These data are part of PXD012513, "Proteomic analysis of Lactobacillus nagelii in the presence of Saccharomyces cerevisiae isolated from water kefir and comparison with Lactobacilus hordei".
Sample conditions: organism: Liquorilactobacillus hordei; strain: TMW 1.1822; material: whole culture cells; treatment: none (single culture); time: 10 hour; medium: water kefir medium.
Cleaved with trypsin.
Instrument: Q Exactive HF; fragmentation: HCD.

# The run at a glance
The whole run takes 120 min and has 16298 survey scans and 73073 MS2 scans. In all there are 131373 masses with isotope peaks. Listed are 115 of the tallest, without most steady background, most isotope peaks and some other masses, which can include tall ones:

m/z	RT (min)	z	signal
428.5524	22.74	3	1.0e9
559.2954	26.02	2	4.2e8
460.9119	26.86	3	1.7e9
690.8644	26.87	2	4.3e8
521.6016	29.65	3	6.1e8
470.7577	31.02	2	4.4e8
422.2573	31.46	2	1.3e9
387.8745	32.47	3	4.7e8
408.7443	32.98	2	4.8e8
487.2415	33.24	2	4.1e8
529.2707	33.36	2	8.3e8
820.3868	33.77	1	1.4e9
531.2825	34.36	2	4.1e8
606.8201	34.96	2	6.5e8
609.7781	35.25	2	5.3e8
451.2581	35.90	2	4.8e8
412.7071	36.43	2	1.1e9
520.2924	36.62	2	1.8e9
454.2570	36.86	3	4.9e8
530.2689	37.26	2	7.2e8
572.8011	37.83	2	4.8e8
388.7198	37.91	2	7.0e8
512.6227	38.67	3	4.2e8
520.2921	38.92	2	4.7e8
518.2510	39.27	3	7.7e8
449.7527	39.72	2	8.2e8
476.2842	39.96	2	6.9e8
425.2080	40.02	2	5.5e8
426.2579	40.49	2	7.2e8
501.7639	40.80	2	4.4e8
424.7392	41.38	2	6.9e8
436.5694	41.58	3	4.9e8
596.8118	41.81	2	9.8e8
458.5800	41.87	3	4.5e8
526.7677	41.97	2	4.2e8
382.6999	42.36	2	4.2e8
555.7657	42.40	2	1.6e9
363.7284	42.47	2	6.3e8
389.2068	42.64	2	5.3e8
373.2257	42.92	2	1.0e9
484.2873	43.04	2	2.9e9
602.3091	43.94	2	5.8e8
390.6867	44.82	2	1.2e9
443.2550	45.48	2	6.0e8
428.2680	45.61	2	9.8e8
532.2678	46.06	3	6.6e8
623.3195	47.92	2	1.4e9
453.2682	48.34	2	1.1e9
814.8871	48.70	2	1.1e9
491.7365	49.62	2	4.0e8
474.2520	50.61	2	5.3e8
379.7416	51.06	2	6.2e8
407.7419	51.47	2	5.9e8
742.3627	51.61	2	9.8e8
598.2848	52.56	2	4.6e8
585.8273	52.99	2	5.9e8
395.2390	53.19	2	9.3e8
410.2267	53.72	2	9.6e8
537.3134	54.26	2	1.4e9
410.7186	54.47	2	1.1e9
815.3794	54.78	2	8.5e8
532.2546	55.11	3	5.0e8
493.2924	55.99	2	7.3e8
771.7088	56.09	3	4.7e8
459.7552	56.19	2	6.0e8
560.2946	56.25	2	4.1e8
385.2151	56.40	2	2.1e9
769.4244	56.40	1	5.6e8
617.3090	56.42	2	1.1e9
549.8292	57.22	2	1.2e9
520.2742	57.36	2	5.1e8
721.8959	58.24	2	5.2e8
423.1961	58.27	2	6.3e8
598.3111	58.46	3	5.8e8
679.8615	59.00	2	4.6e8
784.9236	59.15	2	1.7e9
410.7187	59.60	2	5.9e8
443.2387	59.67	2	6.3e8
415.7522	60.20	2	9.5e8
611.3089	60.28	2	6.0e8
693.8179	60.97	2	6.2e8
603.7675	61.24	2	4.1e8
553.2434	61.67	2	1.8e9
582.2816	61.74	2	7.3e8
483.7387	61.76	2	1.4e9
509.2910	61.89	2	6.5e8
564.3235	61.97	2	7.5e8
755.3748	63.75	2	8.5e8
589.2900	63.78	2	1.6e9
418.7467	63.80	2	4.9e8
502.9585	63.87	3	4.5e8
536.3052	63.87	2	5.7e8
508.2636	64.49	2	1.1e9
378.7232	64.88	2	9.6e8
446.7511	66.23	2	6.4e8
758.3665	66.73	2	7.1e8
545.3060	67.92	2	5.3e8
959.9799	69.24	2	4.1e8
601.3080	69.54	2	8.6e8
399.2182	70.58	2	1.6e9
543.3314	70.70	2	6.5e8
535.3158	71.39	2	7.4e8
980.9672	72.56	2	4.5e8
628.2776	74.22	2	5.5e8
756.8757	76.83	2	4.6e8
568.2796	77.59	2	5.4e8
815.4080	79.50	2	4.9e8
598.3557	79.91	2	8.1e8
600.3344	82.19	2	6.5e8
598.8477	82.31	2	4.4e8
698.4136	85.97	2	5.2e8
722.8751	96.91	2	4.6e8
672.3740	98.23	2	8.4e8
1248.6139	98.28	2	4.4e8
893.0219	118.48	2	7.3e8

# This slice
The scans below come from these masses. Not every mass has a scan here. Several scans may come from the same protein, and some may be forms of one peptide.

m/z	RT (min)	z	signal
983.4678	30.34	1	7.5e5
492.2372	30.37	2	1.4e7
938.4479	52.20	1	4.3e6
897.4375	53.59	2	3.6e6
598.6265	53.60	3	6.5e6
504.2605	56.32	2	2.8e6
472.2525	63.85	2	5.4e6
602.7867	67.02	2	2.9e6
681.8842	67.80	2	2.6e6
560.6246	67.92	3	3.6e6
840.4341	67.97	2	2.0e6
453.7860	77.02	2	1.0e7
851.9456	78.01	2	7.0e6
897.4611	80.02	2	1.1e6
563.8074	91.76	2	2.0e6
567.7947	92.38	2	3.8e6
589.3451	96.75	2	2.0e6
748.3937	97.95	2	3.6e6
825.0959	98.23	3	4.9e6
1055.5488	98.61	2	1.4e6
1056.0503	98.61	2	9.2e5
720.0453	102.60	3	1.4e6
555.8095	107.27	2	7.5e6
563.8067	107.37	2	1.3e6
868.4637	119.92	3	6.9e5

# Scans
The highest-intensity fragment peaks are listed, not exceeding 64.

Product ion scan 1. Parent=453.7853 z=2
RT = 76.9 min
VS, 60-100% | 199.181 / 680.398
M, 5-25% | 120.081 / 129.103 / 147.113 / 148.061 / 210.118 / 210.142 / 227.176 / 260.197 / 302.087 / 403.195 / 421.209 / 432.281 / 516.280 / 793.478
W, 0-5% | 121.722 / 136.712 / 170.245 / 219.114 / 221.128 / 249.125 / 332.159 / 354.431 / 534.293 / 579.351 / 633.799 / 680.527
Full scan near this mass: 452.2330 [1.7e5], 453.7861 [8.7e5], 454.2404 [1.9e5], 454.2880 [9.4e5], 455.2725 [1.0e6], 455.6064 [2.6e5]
Candidates, best first:
  IITFTAIK: high
Identified fragments: 120.081 is F immonium | 129.103 is y1-H2O+ | 147.113 is y1+ | 199.181 is a2+ | 221.128 is int(TF-CO) | 227.176 is b2+ | 249.125 is int(TF) | 260.197 is y2+ | 421.209 is int(TFTA) | 432.281 is y4+ | 579.351 is y5+ | 680.398 is y6+ | 793.478 is y7+

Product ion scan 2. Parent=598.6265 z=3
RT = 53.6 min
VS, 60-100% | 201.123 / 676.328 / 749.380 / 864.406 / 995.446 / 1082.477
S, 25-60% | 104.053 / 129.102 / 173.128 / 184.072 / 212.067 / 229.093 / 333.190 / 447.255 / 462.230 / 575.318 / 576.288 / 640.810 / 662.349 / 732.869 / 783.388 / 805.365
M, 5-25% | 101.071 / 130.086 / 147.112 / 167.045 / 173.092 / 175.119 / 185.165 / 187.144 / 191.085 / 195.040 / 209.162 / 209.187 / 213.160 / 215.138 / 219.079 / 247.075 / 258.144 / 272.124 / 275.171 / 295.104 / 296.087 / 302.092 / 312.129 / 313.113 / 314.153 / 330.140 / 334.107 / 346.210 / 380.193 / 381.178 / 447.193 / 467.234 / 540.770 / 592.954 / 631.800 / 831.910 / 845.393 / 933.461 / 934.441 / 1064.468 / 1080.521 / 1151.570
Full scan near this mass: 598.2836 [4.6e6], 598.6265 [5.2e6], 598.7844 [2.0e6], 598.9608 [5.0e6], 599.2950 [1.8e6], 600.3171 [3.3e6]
Candidates, best first:
  NNTIAEAFKENDTAQK: high
Identified fragments: 101.071 is Q immonium | 129.102 is y1-H2O+ | 130.086 is y1-NH3+ | 147.112 is y1+ | 212.067 is b2-NH3+ | 229.093 is b2+ | 258.144 is y2-NH3+ | 272.124 is int(AEA) | 275.171 is y2+ | 312.129 is b3-H2O+ | 313.113 is b3-NH3+ | 330.140 is b3+ | 346.210 is y3+ | 447.255 is y4+ | 467.234 is y8++ | 540.770 is y9++ | 576.288 is y10++ | 592.954 is p-NH3+++ | 631.800 is y11-H2O++ | 640.810 is y11++ | 676.328 is y6+ | 732.869 is y13++ | 783.388 is y14++ | 805.365 is y7+ | 831.910 is y15-NH3++ | 933.461 is y8+ | 1080.521 is y9+ | 1151.570 is y10+
Probable co-eluting peptide: ISMDSSIEGTR, charge 2, m/z 598.28; its peaks: 175.119 is y1+ | 201.123 is b2+ | 333.190 is y3+ | 447.193 is b4+ | 462.230 is y4+ | 575.318 is y5+ | 662.349 is y6+ | 749.380 is y7+ | 864.406 is y8+ | 995.446 is y9+ | 1082.477 is y10+

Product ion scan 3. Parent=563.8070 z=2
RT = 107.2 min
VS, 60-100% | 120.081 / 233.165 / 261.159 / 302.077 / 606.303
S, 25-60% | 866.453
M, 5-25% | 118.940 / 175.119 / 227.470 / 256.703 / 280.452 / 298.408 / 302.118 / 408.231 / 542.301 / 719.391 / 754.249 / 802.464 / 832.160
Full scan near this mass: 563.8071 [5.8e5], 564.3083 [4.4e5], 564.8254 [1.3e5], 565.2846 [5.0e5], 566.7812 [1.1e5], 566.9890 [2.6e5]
Candidates, best first:
  LFFIGNM(ox)IR: high
Identified fragments: 120.081 is F immonium | 175.119 is y1+ | 233.165 is a2+ | 261.159 is b2+ | 408.231 is b3+ | 542.301 is y5-CH4SO+ | 606.303 is y5+ | 719.391 is y6+ | 866.453 is y7+

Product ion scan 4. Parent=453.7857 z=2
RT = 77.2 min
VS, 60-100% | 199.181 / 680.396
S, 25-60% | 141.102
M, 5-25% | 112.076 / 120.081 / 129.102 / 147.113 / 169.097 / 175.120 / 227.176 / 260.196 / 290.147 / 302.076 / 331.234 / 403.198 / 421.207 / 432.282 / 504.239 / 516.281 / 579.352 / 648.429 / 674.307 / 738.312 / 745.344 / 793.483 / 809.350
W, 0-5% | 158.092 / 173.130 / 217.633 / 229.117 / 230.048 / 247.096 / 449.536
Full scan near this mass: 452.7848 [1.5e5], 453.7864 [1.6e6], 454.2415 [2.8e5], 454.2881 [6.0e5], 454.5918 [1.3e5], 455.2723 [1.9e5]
Same precursor as scan 1 and at about the same time. Recurring here: that scan's b2+, y1+, y2+, y4+, y5+, y6+ and y7+.
Candidates, best first:
  IITFTAIK: high
Identified fragments: 120.081 is F immonium | 129.102 is y1-H2O+ | 147.113 is y1+ | 199.181 is a2+ | 227.176 is b2+ | 260.196 is y2+ | 331.234 is y3+ | 421.207 is int(TFTA) | 432.282 is y4+ | 579.352 is y5+ | 680.396 is y6+ | 793.483 is y7+

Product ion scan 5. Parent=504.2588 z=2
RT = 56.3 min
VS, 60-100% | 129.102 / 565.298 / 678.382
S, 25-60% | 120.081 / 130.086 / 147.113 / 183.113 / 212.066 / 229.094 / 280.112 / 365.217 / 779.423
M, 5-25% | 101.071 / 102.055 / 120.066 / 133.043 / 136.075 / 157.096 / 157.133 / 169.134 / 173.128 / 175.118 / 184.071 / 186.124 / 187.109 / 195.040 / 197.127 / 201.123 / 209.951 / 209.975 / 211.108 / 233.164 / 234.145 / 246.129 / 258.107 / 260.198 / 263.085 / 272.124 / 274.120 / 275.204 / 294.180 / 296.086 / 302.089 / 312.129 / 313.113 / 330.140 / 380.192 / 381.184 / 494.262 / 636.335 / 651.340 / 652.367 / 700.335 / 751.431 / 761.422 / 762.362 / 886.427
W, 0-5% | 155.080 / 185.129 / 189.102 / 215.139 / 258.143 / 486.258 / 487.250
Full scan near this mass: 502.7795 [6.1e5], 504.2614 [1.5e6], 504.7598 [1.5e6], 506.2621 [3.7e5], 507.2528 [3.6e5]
Compared with scan 2, the neutral mass is about 786.35 Da lighter. The peaks in common include that scan's b2+, b3+ and y1+. Moved by the same mass: scan 2's y10+ to 365.217 (y3+ here).
Candidates, best first:
  NNTIAEAFK: high
Identified fragments: 102.055 is E immonium | 120.081 is F immonium | 129.102 is y1-H2O+ | 130.086 is y1-NH3+ | 147.113 is y1+ | 157.133 is int(IA-CO) | 185.129 is int(IA) | 197.127 is int(TI-H2O) | 212.066 is b2-NH3+ | 215.139 is int(TI) | 229.094 is b2+ | 272.124 is int(AEA) | 294.180 is y2+ | 312.129 is b3-H2O+ | 313.113 is b3-NH3+ | 330.140 is b3+ | 365.217 is y3+ | 494.262 is y4+ | 565.298 is y5+ | 678.382 is y6+ | 761.422 is y7-H2O+ | 779.423 is y7+

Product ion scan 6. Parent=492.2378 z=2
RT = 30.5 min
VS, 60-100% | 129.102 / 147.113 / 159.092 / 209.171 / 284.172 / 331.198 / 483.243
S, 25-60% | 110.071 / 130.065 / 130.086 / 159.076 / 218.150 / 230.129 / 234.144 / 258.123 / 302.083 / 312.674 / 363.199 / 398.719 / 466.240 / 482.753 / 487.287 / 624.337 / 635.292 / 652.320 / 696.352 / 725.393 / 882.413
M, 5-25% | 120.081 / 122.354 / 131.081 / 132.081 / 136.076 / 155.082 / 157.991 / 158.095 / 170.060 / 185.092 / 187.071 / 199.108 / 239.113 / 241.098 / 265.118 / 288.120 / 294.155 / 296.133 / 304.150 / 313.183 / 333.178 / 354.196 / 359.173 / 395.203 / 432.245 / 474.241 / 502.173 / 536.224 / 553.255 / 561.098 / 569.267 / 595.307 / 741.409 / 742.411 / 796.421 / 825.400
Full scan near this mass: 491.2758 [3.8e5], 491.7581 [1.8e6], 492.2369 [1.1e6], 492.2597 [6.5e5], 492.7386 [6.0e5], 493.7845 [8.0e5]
Candidates, best first:
  TGETYVDAK: high
Identified fragments: 129.102 is y1-H2O+ | 130.086 is y1-NH3+ | 131.081 is a2+ | 136.076 is Y immonium | 147.113 is y1+ | 159.076 is b2+ | 218.150 is y2+ | 288.120 is b3+ | 333.178 is y3+ | 432.245 is y4+ | 595.307 is y5+ | 696.352 is y6+ | 825.400 is y7+ | 882.413 is y8+
Probable co-eluting peptide: WATHGVPSK, charge 2, m/z 491.76; its peaks: 234.144 is y2+ | 258.123 is b2+ | 331.198 is y3+ | 359.173 is b3+ | 487.287 is y5+ | 553.255 is b5+ | 652.320 is b6+ | 725.393 is y7+

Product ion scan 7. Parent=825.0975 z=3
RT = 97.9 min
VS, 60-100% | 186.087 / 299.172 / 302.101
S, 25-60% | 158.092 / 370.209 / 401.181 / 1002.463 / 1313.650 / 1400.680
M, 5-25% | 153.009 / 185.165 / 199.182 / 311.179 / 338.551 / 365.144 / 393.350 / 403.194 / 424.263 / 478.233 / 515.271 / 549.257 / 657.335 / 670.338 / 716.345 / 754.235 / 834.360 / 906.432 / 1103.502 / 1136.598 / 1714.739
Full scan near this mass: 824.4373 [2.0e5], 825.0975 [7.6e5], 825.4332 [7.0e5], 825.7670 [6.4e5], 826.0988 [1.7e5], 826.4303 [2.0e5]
Candidates, best first:
  NAIAISNYLLSPITPSEHGYNAK: fairly high
Identified fragments: 158.092 is a2+ | 186.087 is b2+ | 299.172 is b3+ | 365.144 is int(SNY) | 370.209 is b4+ | 401.181 is y7-NH3++ | 478.233 is y4-NH3+ | 1002.463 is y9+ | 1103.502 is y10+ | 1313.650 is y12+ | 1400.680 is y13+

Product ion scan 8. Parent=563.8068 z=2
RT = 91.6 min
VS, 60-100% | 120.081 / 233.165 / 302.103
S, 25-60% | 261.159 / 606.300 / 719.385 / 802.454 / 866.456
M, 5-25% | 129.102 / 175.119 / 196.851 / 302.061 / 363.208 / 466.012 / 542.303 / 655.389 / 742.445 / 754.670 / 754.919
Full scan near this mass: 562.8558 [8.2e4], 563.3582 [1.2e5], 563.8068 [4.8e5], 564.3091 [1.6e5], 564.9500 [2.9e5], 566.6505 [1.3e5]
The same precursor as scan 3, but 16 min earlier. The peaks in common include that scan's b2+, y1+, y5+, y6+ and y7+.
Candidates, best first:
  LFFIGNM(ox)IR: high
Identified fragments: 120.081 is F immonium | 175.119 is y1+ | 233.165 is a2+ | 261.159 is b2+ | 542.303 is y5-CH4SO+ | 606.300 is y5+ | 655.389 is y6-CH4SO+ | 719.385 is y6+ | 802.454 is y7-CH4SO+ | 866.456 is y7+

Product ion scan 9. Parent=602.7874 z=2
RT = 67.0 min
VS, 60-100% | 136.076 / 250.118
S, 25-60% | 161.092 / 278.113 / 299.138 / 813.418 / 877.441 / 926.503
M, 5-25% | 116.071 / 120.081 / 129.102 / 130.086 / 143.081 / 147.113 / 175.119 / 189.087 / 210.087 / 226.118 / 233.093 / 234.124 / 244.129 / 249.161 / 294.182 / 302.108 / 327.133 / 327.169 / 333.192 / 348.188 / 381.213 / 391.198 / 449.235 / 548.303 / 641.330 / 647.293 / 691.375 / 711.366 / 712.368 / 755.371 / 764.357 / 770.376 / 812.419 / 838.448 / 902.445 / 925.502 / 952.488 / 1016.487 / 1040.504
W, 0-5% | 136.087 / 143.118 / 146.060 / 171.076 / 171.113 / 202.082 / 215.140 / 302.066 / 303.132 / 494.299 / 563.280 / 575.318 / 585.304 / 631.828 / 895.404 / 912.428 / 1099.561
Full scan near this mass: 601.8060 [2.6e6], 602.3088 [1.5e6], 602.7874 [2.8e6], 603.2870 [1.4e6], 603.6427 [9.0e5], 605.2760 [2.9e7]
Candidates, best first:
  YYLNSTEWK isolated at M+1: high
Identified fragments: 129.102 is y1-H2O+ | 130.086 is y1-NH3+ | 136.076 is Y immonium | 147.113 is y1+ | 299.138 is a2+ | 303.132 is int(NST) | 327.133 is b2+ | 333.192 is y2+ | 391.198 is int(YLN) | 563.280 is y4+ | 764.357 is y6+ | 877.441 is y7+ | 1040.504 is y8+

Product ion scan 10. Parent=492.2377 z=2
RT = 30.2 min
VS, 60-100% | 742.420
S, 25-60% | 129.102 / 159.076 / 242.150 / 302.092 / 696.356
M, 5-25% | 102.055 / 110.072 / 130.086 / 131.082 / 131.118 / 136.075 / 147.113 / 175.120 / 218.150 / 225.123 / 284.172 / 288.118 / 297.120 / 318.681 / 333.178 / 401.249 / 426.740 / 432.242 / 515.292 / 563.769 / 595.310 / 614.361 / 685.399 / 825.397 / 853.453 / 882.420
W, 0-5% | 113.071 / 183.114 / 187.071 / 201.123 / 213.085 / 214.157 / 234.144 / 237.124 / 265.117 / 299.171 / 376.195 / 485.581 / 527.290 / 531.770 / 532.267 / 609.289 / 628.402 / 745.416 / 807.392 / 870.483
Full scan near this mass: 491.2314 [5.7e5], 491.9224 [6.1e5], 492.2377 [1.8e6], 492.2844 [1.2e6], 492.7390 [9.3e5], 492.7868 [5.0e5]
The same precursor as scan 6 and at about the same time. Shared peaks include scan 6's y1+, y2+, y3+, y4+, y5+, y6+, y7+ and y8+.
Candidates, best first:
  TGETYVDAK: high
Identified fragments: 102.055 is E immonium | 129.102 is y1-H2O+ | 130.086 is y1-NH3+ | 131.082 is a2+ | 136.075 is Y immonium | 147.113 is y1+ | 159.076 is b2+ | 201.123 is y2-NH3+ | 218.150 is y2+ | 288.118 is b3+ | 333.178 is y3+ | 432.242 is y4+ | 595.310 is y5+ | 696.356 is y6+ | 807.392 is y7-H2O+ | 825.397 is y7+ | 882.420 is y8+

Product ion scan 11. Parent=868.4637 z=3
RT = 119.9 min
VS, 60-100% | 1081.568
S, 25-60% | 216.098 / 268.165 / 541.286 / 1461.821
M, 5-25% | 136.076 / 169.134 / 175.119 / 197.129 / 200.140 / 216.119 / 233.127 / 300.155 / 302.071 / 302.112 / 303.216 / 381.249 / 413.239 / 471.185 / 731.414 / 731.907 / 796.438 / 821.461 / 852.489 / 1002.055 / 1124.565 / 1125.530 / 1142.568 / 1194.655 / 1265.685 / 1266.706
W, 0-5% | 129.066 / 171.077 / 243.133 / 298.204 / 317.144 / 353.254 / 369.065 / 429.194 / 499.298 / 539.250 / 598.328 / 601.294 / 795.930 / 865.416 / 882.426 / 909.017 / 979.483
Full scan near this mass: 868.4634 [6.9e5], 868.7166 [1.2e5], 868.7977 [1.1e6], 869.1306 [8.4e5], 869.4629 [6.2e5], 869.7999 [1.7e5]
Candidates, best first:
  TNTNGIDALLEPVALPYFELEKR: high
Identified fragments: 136.076 is Y immonium | 169.134 is int(PV-CO) | 175.119 is y1+ | 197.129 is int(PV) | 216.098 is b2+ | 243.133 is int(LE) | 268.165 is int(PVA) | 300.155 is int(IDA) | 303.216 is y2+ | 317.144 is b3+ | 381.249 is int(PVAL) | 413.239 is int(IDAL) | 471.185 is b5-NH3+ | 541.286 is y8++ | 601.294 is b6+ | 731.414 is y12++ | 795.930 is y13++ | 796.438 is y13++ iso1 | 821.461 is y6+ | 852.489 is y14++ | 882.426 is b9-H2O+ | 909.017 is y15++ | 1002.055 is y17++ | 1081.568 is y8+ | 1124.565 is b11-H2O+ | 1125.530 is b11-NH3+ | 1142.568 is b11+ | 1194.655 is y9+ | 1265.685 is y10+ | 1461.821 is y12+

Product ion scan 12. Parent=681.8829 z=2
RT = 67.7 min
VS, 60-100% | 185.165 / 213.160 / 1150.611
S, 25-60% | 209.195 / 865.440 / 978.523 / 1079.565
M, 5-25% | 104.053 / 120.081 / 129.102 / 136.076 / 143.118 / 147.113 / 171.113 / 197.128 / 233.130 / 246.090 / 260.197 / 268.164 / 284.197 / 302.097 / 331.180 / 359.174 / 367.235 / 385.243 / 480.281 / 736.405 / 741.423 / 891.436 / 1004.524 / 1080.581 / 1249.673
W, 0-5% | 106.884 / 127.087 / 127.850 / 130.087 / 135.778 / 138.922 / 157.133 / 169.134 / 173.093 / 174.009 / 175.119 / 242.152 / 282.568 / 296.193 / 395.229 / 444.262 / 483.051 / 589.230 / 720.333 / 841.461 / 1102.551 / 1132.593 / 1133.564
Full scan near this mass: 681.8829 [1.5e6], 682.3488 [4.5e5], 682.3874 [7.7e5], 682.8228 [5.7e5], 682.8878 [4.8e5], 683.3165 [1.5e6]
Candidates, best first:
  IVATLEQQGYLK: high
Identified fragments: 129.102 is y1-H2O+ | 130.087 is y1-NH3+ | 136.076 is Y immonium | 143.118 is int(VA-CO) | 147.113 is y1+ | 171.113 is int(VA) | 173.093 is int(AT) | 185.165 is a2+ | 213.160 is b2+ | 260.197 is y2+ | 284.197 is b3+ | 367.235 is b4-H2O+ | 385.243 is b4+ | 480.281 is y4+ | 736.405 is y6+ | 865.440 is y7+ | 978.523 is y8+ | 1079.565 is y9+ | 1132.593 is y10-H2O+ | 1150.611 is y10+ | 1249.673 is y11+
Probable co-eluting peptide: GGMILTNDETLAK, charge 2, m/z 681.85; its peaks: 246.090 is b3+ | 359.174 is b4+ | 891.436 is y8+ | 1004.524 is y9+

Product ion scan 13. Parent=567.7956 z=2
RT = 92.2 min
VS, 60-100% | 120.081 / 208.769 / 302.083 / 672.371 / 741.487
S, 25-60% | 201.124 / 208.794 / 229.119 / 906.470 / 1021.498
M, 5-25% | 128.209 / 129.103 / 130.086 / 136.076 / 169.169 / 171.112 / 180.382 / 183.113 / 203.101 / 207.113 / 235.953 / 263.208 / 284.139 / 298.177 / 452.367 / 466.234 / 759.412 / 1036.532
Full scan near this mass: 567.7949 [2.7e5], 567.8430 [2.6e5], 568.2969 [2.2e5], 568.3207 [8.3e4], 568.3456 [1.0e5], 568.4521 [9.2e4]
Candidates, best first:
  IDFSPWIEK: fairly high
Identified fragments: 120.081 is F immonium | 129.103 is y1-H2O+ | 130.086 is y1-NH3+ | 201.124 is a2+ | 229.119 is b2+ | 284.139 is int(PW) | 672.371 is y5+ | 906.470 is y7+ | 1021.498 is y8+

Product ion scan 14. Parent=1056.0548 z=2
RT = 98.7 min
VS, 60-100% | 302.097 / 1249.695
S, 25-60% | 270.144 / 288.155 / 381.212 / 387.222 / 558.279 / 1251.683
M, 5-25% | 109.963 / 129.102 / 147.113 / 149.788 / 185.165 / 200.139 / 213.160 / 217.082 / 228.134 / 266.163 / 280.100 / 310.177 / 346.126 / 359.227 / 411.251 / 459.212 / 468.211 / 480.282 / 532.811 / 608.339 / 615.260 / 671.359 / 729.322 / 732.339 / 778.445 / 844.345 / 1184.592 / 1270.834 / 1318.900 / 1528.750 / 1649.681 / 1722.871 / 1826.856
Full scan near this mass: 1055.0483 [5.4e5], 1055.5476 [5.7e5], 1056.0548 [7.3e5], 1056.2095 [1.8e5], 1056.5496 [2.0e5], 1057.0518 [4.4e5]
Candidates, best first:
  SSLVSEEQPFNLGIQVAYK isolated at M+2: high
Identified fragments: 129.102 is y1-H2O+ | 147.113 is y1+ | 185.165 is int(LV-CO) | 200.139 is int(NL-CO) | 213.160 is int(LV) | 217.082 is int(SE) | 228.134 is int(NL) | 270.144 is b3-H2O+ | 288.155 is b3+ | 310.177 is y2+ | 346.126 is int(SEE) | 359.227 is a4+ | 381.212 is y3+ | 387.222 is b4+ | 480.282 is y4+ | 608.339 is y5+ | 732.339 is b7+ | 778.445 is y7+ | 1249.695 is y11+ | 1722.871 is y15+

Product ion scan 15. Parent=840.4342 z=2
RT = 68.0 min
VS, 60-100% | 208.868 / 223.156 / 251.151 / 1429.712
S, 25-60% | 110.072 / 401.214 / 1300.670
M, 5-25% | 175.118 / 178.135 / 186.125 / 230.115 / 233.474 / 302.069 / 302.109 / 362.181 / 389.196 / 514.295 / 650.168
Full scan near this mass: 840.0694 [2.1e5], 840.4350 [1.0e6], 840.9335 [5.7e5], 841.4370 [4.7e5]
Candidates, best first:
  HIEGDETVATIIPER: fairly high
Identified fragments: 110.072 is H immonium | 175.118 is y1+ | 223.156 is a2+ | 251.151 is b2+ | 362.181 is b3-H2O+ | 401.214 is y3+ | 514.295 is y4+ | 1300.670 is y12+ | 1429.712 is y13+

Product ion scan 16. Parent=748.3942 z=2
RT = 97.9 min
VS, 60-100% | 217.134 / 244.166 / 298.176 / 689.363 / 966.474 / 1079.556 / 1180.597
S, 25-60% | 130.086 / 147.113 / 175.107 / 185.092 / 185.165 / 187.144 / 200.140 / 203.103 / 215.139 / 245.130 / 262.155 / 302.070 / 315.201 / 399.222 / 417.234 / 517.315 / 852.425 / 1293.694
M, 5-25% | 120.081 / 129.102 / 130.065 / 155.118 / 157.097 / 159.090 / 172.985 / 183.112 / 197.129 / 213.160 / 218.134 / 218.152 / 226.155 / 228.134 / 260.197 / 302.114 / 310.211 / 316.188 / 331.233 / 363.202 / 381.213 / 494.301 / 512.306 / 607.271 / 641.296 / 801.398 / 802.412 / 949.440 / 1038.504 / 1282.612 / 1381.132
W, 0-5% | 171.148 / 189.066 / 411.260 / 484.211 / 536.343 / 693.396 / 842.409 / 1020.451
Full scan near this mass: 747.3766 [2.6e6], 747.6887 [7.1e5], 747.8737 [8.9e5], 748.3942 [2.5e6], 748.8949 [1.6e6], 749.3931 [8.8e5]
Candidates, best first:
  TTLTLNYGDWLAK: high
Identified fragments: 129.102 is y1-H2O+ | 130.086 is y1-NH3+ | 147.113 is y1+ | 159.090 is W immonium | 175.107 is a2+ | 185.092 is b2-H2O+ | 187.144 is int(TL-CO) | 197.129 is int(TL-H2O) | 200.140 is y2-H2O+ | 203.103 is b2+ | 215.139 is int(TL) | 218.152 is y2+ | 228.134 is int(LN) | 298.176 is b3-H2O+ | 302.114 is int(DW) | 316.188 is b3+ | 331.233 is y3+ | 399.222 is b4-H2O+ | 417.234 is b4+ | 512.306 is b5-H2O+ | 517.315 is y4+ | 689.363 is y6+ | 852.425 is y7+ | 949.440 is y8-NH3+ | 966.474 is y8+ | 1079.556 is y9+ | 1180.597 is y10+ | 1293.694 is y11+

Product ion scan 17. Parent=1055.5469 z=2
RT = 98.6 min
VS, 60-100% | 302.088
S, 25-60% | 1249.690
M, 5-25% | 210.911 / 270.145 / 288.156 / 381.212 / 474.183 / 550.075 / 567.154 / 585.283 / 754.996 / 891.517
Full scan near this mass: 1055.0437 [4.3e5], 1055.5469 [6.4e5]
Candidates, best first:
  SSLVSEEQPFNLGIQVAYK isolated at M+1: low
Identified fragments: 270.145 is b3-H2O+ | 288.156 is b3+ | 381.212 is y3+ | 474.183 is int(SEEQ) | 585.283 is b6-H2O+ | 891.517 is y8+ | 1249.690 is y11+

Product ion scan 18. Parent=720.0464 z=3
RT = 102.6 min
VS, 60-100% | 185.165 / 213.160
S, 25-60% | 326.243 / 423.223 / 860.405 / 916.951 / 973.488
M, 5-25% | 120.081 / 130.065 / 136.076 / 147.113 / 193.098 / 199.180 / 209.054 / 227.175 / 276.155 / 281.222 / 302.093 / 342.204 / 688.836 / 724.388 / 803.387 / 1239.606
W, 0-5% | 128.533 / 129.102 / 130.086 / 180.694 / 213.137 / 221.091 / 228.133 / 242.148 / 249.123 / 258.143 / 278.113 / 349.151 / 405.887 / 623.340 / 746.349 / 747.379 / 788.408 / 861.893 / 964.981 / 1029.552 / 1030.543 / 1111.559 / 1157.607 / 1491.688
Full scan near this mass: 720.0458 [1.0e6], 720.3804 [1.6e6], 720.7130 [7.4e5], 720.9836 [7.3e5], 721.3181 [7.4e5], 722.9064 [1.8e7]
Candidates, best first:
  VLLIDLDHQC(cam)NLTTVFEK: high
Identified fragments: 120.081 is F immonium | 129.102 is y1-H2O+ | 130.086 is y1-NH3+ | 147.113 is y1+ | 185.165 is a2+ | 199.180 is int(LL-CO) | 213.160 is b2+ | 227.175 is int(LL) | 228.133 is int(NL) | 258.143 is y2-H2O+ | 276.155 is y2+ | 326.243 is b3+ | 342.204 is int(LID) | 423.223 is y3+ | 623.340 is y5+ | 688.836 is y11++ | 724.388 is y6+ | 746.349 is y12++ | 860.405 is y14++ | 916.951 is y15++ | 964.981 is y16-NH3++ | 973.488 is y16++ | 1239.606 is y10+ | 1491.688 is y12+

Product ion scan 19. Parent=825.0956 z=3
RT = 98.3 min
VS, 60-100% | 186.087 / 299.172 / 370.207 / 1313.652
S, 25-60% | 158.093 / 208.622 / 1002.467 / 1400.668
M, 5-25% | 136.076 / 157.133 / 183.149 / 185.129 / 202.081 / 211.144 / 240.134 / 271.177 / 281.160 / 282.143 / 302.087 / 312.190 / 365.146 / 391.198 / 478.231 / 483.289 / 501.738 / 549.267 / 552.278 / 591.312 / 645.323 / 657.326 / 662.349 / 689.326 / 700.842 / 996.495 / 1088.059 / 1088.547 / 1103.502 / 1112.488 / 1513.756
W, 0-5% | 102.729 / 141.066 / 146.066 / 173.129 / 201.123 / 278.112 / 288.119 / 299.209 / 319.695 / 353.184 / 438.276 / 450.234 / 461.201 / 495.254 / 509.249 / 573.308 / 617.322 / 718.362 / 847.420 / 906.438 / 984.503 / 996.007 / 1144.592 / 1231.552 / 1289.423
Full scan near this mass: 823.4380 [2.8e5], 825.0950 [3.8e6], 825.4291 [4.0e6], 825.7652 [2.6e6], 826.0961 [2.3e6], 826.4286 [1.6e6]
The same precursor as scan 7 and at about the same time. Recurring here: that scan's b2+, b3+, b4+, y9+, y10+, y12+ and y13+.
Candidates, best first:
  NAIAISNYLLSPITPSEHGYNAK: high
Identified fragments: 136.076 is Y immonium | 157.133 is int(AI-CO) | 158.093 is a2+ | 183.149 is int(PI-CO) | 185.129 is int(AI) | 186.087 is b2+ | 201.123 is y2-NH3+ | 202.081 is int(SN) | 211.144 is int(PI) | 271.177 is a3+ | 278.112 is int(NY) | 281.160 is b3-H2O+ | 282.143 is b3-NH3+ | 299.172 is b3+ | 312.190 is int(PIT) | 353.184 is b4-NH3+ | 365.146 is int(SNY) | 370.207 is b4+ | 391.198 is int(NYL) | 478.231 is y4-NH3+ | 483.289 is b5+ | 495.254 is y4+ | 501.738 is y9++ | 552.278 is y5+ | 657.326 is y12++ | 689.326 is y6+ | 700.842 is y13++ | 847.420 is b8+ | 996.007 is y18++ | 1002.467 is y9+ | 1088.059 is y20++ | 1103.502 is y10+ | 1144.592 is y21++ | 1313.652 is y12+ | 1400.668 is y13+ | 1513.756 is y14+

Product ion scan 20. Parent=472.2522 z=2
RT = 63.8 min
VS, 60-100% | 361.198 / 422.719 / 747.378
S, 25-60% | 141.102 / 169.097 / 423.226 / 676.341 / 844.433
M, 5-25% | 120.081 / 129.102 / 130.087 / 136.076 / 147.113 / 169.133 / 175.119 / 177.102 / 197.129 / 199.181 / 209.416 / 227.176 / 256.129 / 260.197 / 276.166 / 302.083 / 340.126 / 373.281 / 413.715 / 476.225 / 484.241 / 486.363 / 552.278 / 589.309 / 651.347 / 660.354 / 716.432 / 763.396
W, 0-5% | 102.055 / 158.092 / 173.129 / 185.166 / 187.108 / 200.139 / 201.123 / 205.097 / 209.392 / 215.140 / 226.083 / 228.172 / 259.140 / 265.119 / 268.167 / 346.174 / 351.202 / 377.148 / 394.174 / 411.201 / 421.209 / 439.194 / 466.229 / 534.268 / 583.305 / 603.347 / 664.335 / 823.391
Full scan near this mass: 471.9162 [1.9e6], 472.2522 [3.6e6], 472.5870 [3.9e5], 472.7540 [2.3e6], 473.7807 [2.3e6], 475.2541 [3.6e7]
Candidates, best first: no confident match

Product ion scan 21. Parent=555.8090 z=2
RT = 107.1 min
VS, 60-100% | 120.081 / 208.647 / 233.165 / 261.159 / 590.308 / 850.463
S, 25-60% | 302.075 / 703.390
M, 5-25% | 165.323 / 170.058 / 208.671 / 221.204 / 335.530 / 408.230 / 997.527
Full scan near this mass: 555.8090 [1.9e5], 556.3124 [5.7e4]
Against scan 8, the neutral mass is about 16.00 Da lighter. Shared peaks include scan 8's b2+. Shifted by that mass: scan 8's y5+ to 590.308, y6+ to 703.390, y7+ to 850.463.
Candidates, best first:
  LFFIGNMIR: high
Identified fragments: 120.081 is F immonium | 233.165 is a2+ | 261.159 is b2+ | 408.230 is b3+ | 590.308 is y5+ | 703.390 is y6+ | 850.463 is y7+ | 997.527 is y8+

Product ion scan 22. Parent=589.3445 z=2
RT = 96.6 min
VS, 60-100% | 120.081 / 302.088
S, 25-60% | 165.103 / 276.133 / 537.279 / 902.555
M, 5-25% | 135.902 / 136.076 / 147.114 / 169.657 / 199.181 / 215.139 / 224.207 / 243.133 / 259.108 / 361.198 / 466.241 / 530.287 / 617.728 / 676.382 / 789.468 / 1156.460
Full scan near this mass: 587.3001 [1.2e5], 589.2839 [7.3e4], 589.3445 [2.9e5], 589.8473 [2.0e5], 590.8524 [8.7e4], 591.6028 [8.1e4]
Candidates, best first:
  FQLLDTSIIK: fairly high
Identified fragments: 120.081 is F immonium | 147.114 is y1+ | 259.108 is b2-NH3+ | 276.133 is b2+ | 676.382 is y6+ | 789.468 is y7+ | 902.555 is y8+

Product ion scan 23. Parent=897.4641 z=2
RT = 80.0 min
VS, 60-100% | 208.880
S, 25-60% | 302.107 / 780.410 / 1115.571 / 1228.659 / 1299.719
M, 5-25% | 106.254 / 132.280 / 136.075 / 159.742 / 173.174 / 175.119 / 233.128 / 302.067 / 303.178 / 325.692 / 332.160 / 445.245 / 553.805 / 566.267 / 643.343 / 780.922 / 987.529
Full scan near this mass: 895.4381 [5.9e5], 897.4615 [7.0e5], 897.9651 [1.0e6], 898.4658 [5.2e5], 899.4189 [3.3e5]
Candidates, best first:
  FSPYALQNNETLIQR: high
Identified fragments: 136.075 is Y immonium | 175.119 is y1+ | 303.178 is y2+ | 332.160 is b3+ | 445.245 is int(PYAL) | 566.267 is b5+ | 780.410 is y13++ | 987.529 is y8+ | 1115.571 is y9+ | 1228.659 is y10+ | 1299.719 is y11+

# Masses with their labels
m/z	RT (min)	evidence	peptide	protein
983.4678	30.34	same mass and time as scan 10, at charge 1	TGETYVDAK	Peptide transporter (A0A3S6QS68)
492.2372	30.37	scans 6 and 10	TGETYVDAK	Peptide transporter (A0A3S6QS68)
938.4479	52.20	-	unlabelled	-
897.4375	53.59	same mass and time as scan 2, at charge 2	NNTIAEAFKENDTAQK	Peptide transporter (A0A3S6QS68)
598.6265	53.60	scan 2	NNTIAEAFKENDTAQK	Peptide transporter (A0A3S6QS68)
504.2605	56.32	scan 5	NNTIAEAFK	Peptide transporter (A0A3S6QS68)
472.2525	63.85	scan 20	unlabelled	-
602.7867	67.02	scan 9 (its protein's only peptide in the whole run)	YYLNSTEWK isolated at M+1	Uncharacterized protein (A0A3Q8C8V1) (rests on one peptide)
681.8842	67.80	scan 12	IVATLEQQGYLK	Uncharacterized protein (A0A3Q8C8F1)
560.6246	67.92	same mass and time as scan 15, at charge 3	HIEGDETVATIIPER	Peptide transporter (A0A3S6QS68)
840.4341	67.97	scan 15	HIEGDETVATIIPER	Peptide transporter (A0A3S6QS68)
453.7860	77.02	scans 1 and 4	IITFTAIK	Peptide transporter (A0A3S6QS68)
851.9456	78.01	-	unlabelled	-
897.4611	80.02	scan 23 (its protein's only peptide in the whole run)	FSPYALQNNETLIQR	Transcriptional regulator (A0A3Q8CA85) (rests on one peptide)
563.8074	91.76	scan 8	LFFIGNM(ox)IR	Peptide transporter (A0A3S6QS68)
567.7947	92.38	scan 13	IDFSPWIEK	Uncharacterized protein (A0A3Q8C8F1)
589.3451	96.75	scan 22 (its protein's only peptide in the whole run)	FQLLDTSIIK	Uncharacterized protein (A0A3Q8C8V1) (rests on one peptide)
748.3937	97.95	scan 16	TTLTLNYGDWLAK	Peptide transporter (A0A3S6QS68)
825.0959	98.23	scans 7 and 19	NAIAISNYLLSPITPSEHGYNAK	Peptide transporter (A0A3S6QS68)
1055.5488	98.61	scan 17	SSLVSEEQPFNLGIQVAYK isolated at M+1 (uncertain)	Uncharacterized protein (A0A3Q8C8F1), if the peptide is right
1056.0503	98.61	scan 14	SSLVSEEQPFNLGIQVAYK isolated at M+2	Uncharacterized protein (A0A3Q8C8F1)
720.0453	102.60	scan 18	VLLIDLDHQC(cam)NLTTVFEK	Peptide transporter (A0A3S6QS68)
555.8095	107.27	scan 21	LFFIGNMIR	Peptide transporter (A0A3S6QS68)
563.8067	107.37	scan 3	LFFIGNM(ox)IR	Peptide transporter (A0A3S6QS68)
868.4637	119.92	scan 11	TNTNGIDALLEPVALPYFELEKR	Uncharacterized protein (A0A3Q8C8F1)

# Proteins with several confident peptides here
- Scans 1, 2, 3, 4, 5, 6, 7, 8, 10, 15, 16, 18, 19 and 21: 9 peptides of Peptide transporter (BSQ49_11940, A0A3S6QS68, Liquorilactobacillus hordei). These scans cover residues 3-10, 16-28, 33-50, 54-69, 138-160, 179-196 and 208-222 of its 268 residues.
- Scans 9 and 22: 2 peptides of Uncharacterized protein (BSQ49_02525, A0A3Q8C8V1, Liquorilactobacillus hordei). These scans cover residues 170-179 and 237-245 of its 260 residues.
- Scans 11, 12, 13 and 14: 4 peptides of Uncharacterized protein (BSQ49_01030, A0A3Q8C8F1, Liquorilactobacillus hordei). These scans cover residues 82-90, 142-153, 170-192 and 248-266 of its 271 residues. Scan 17 may belong here too.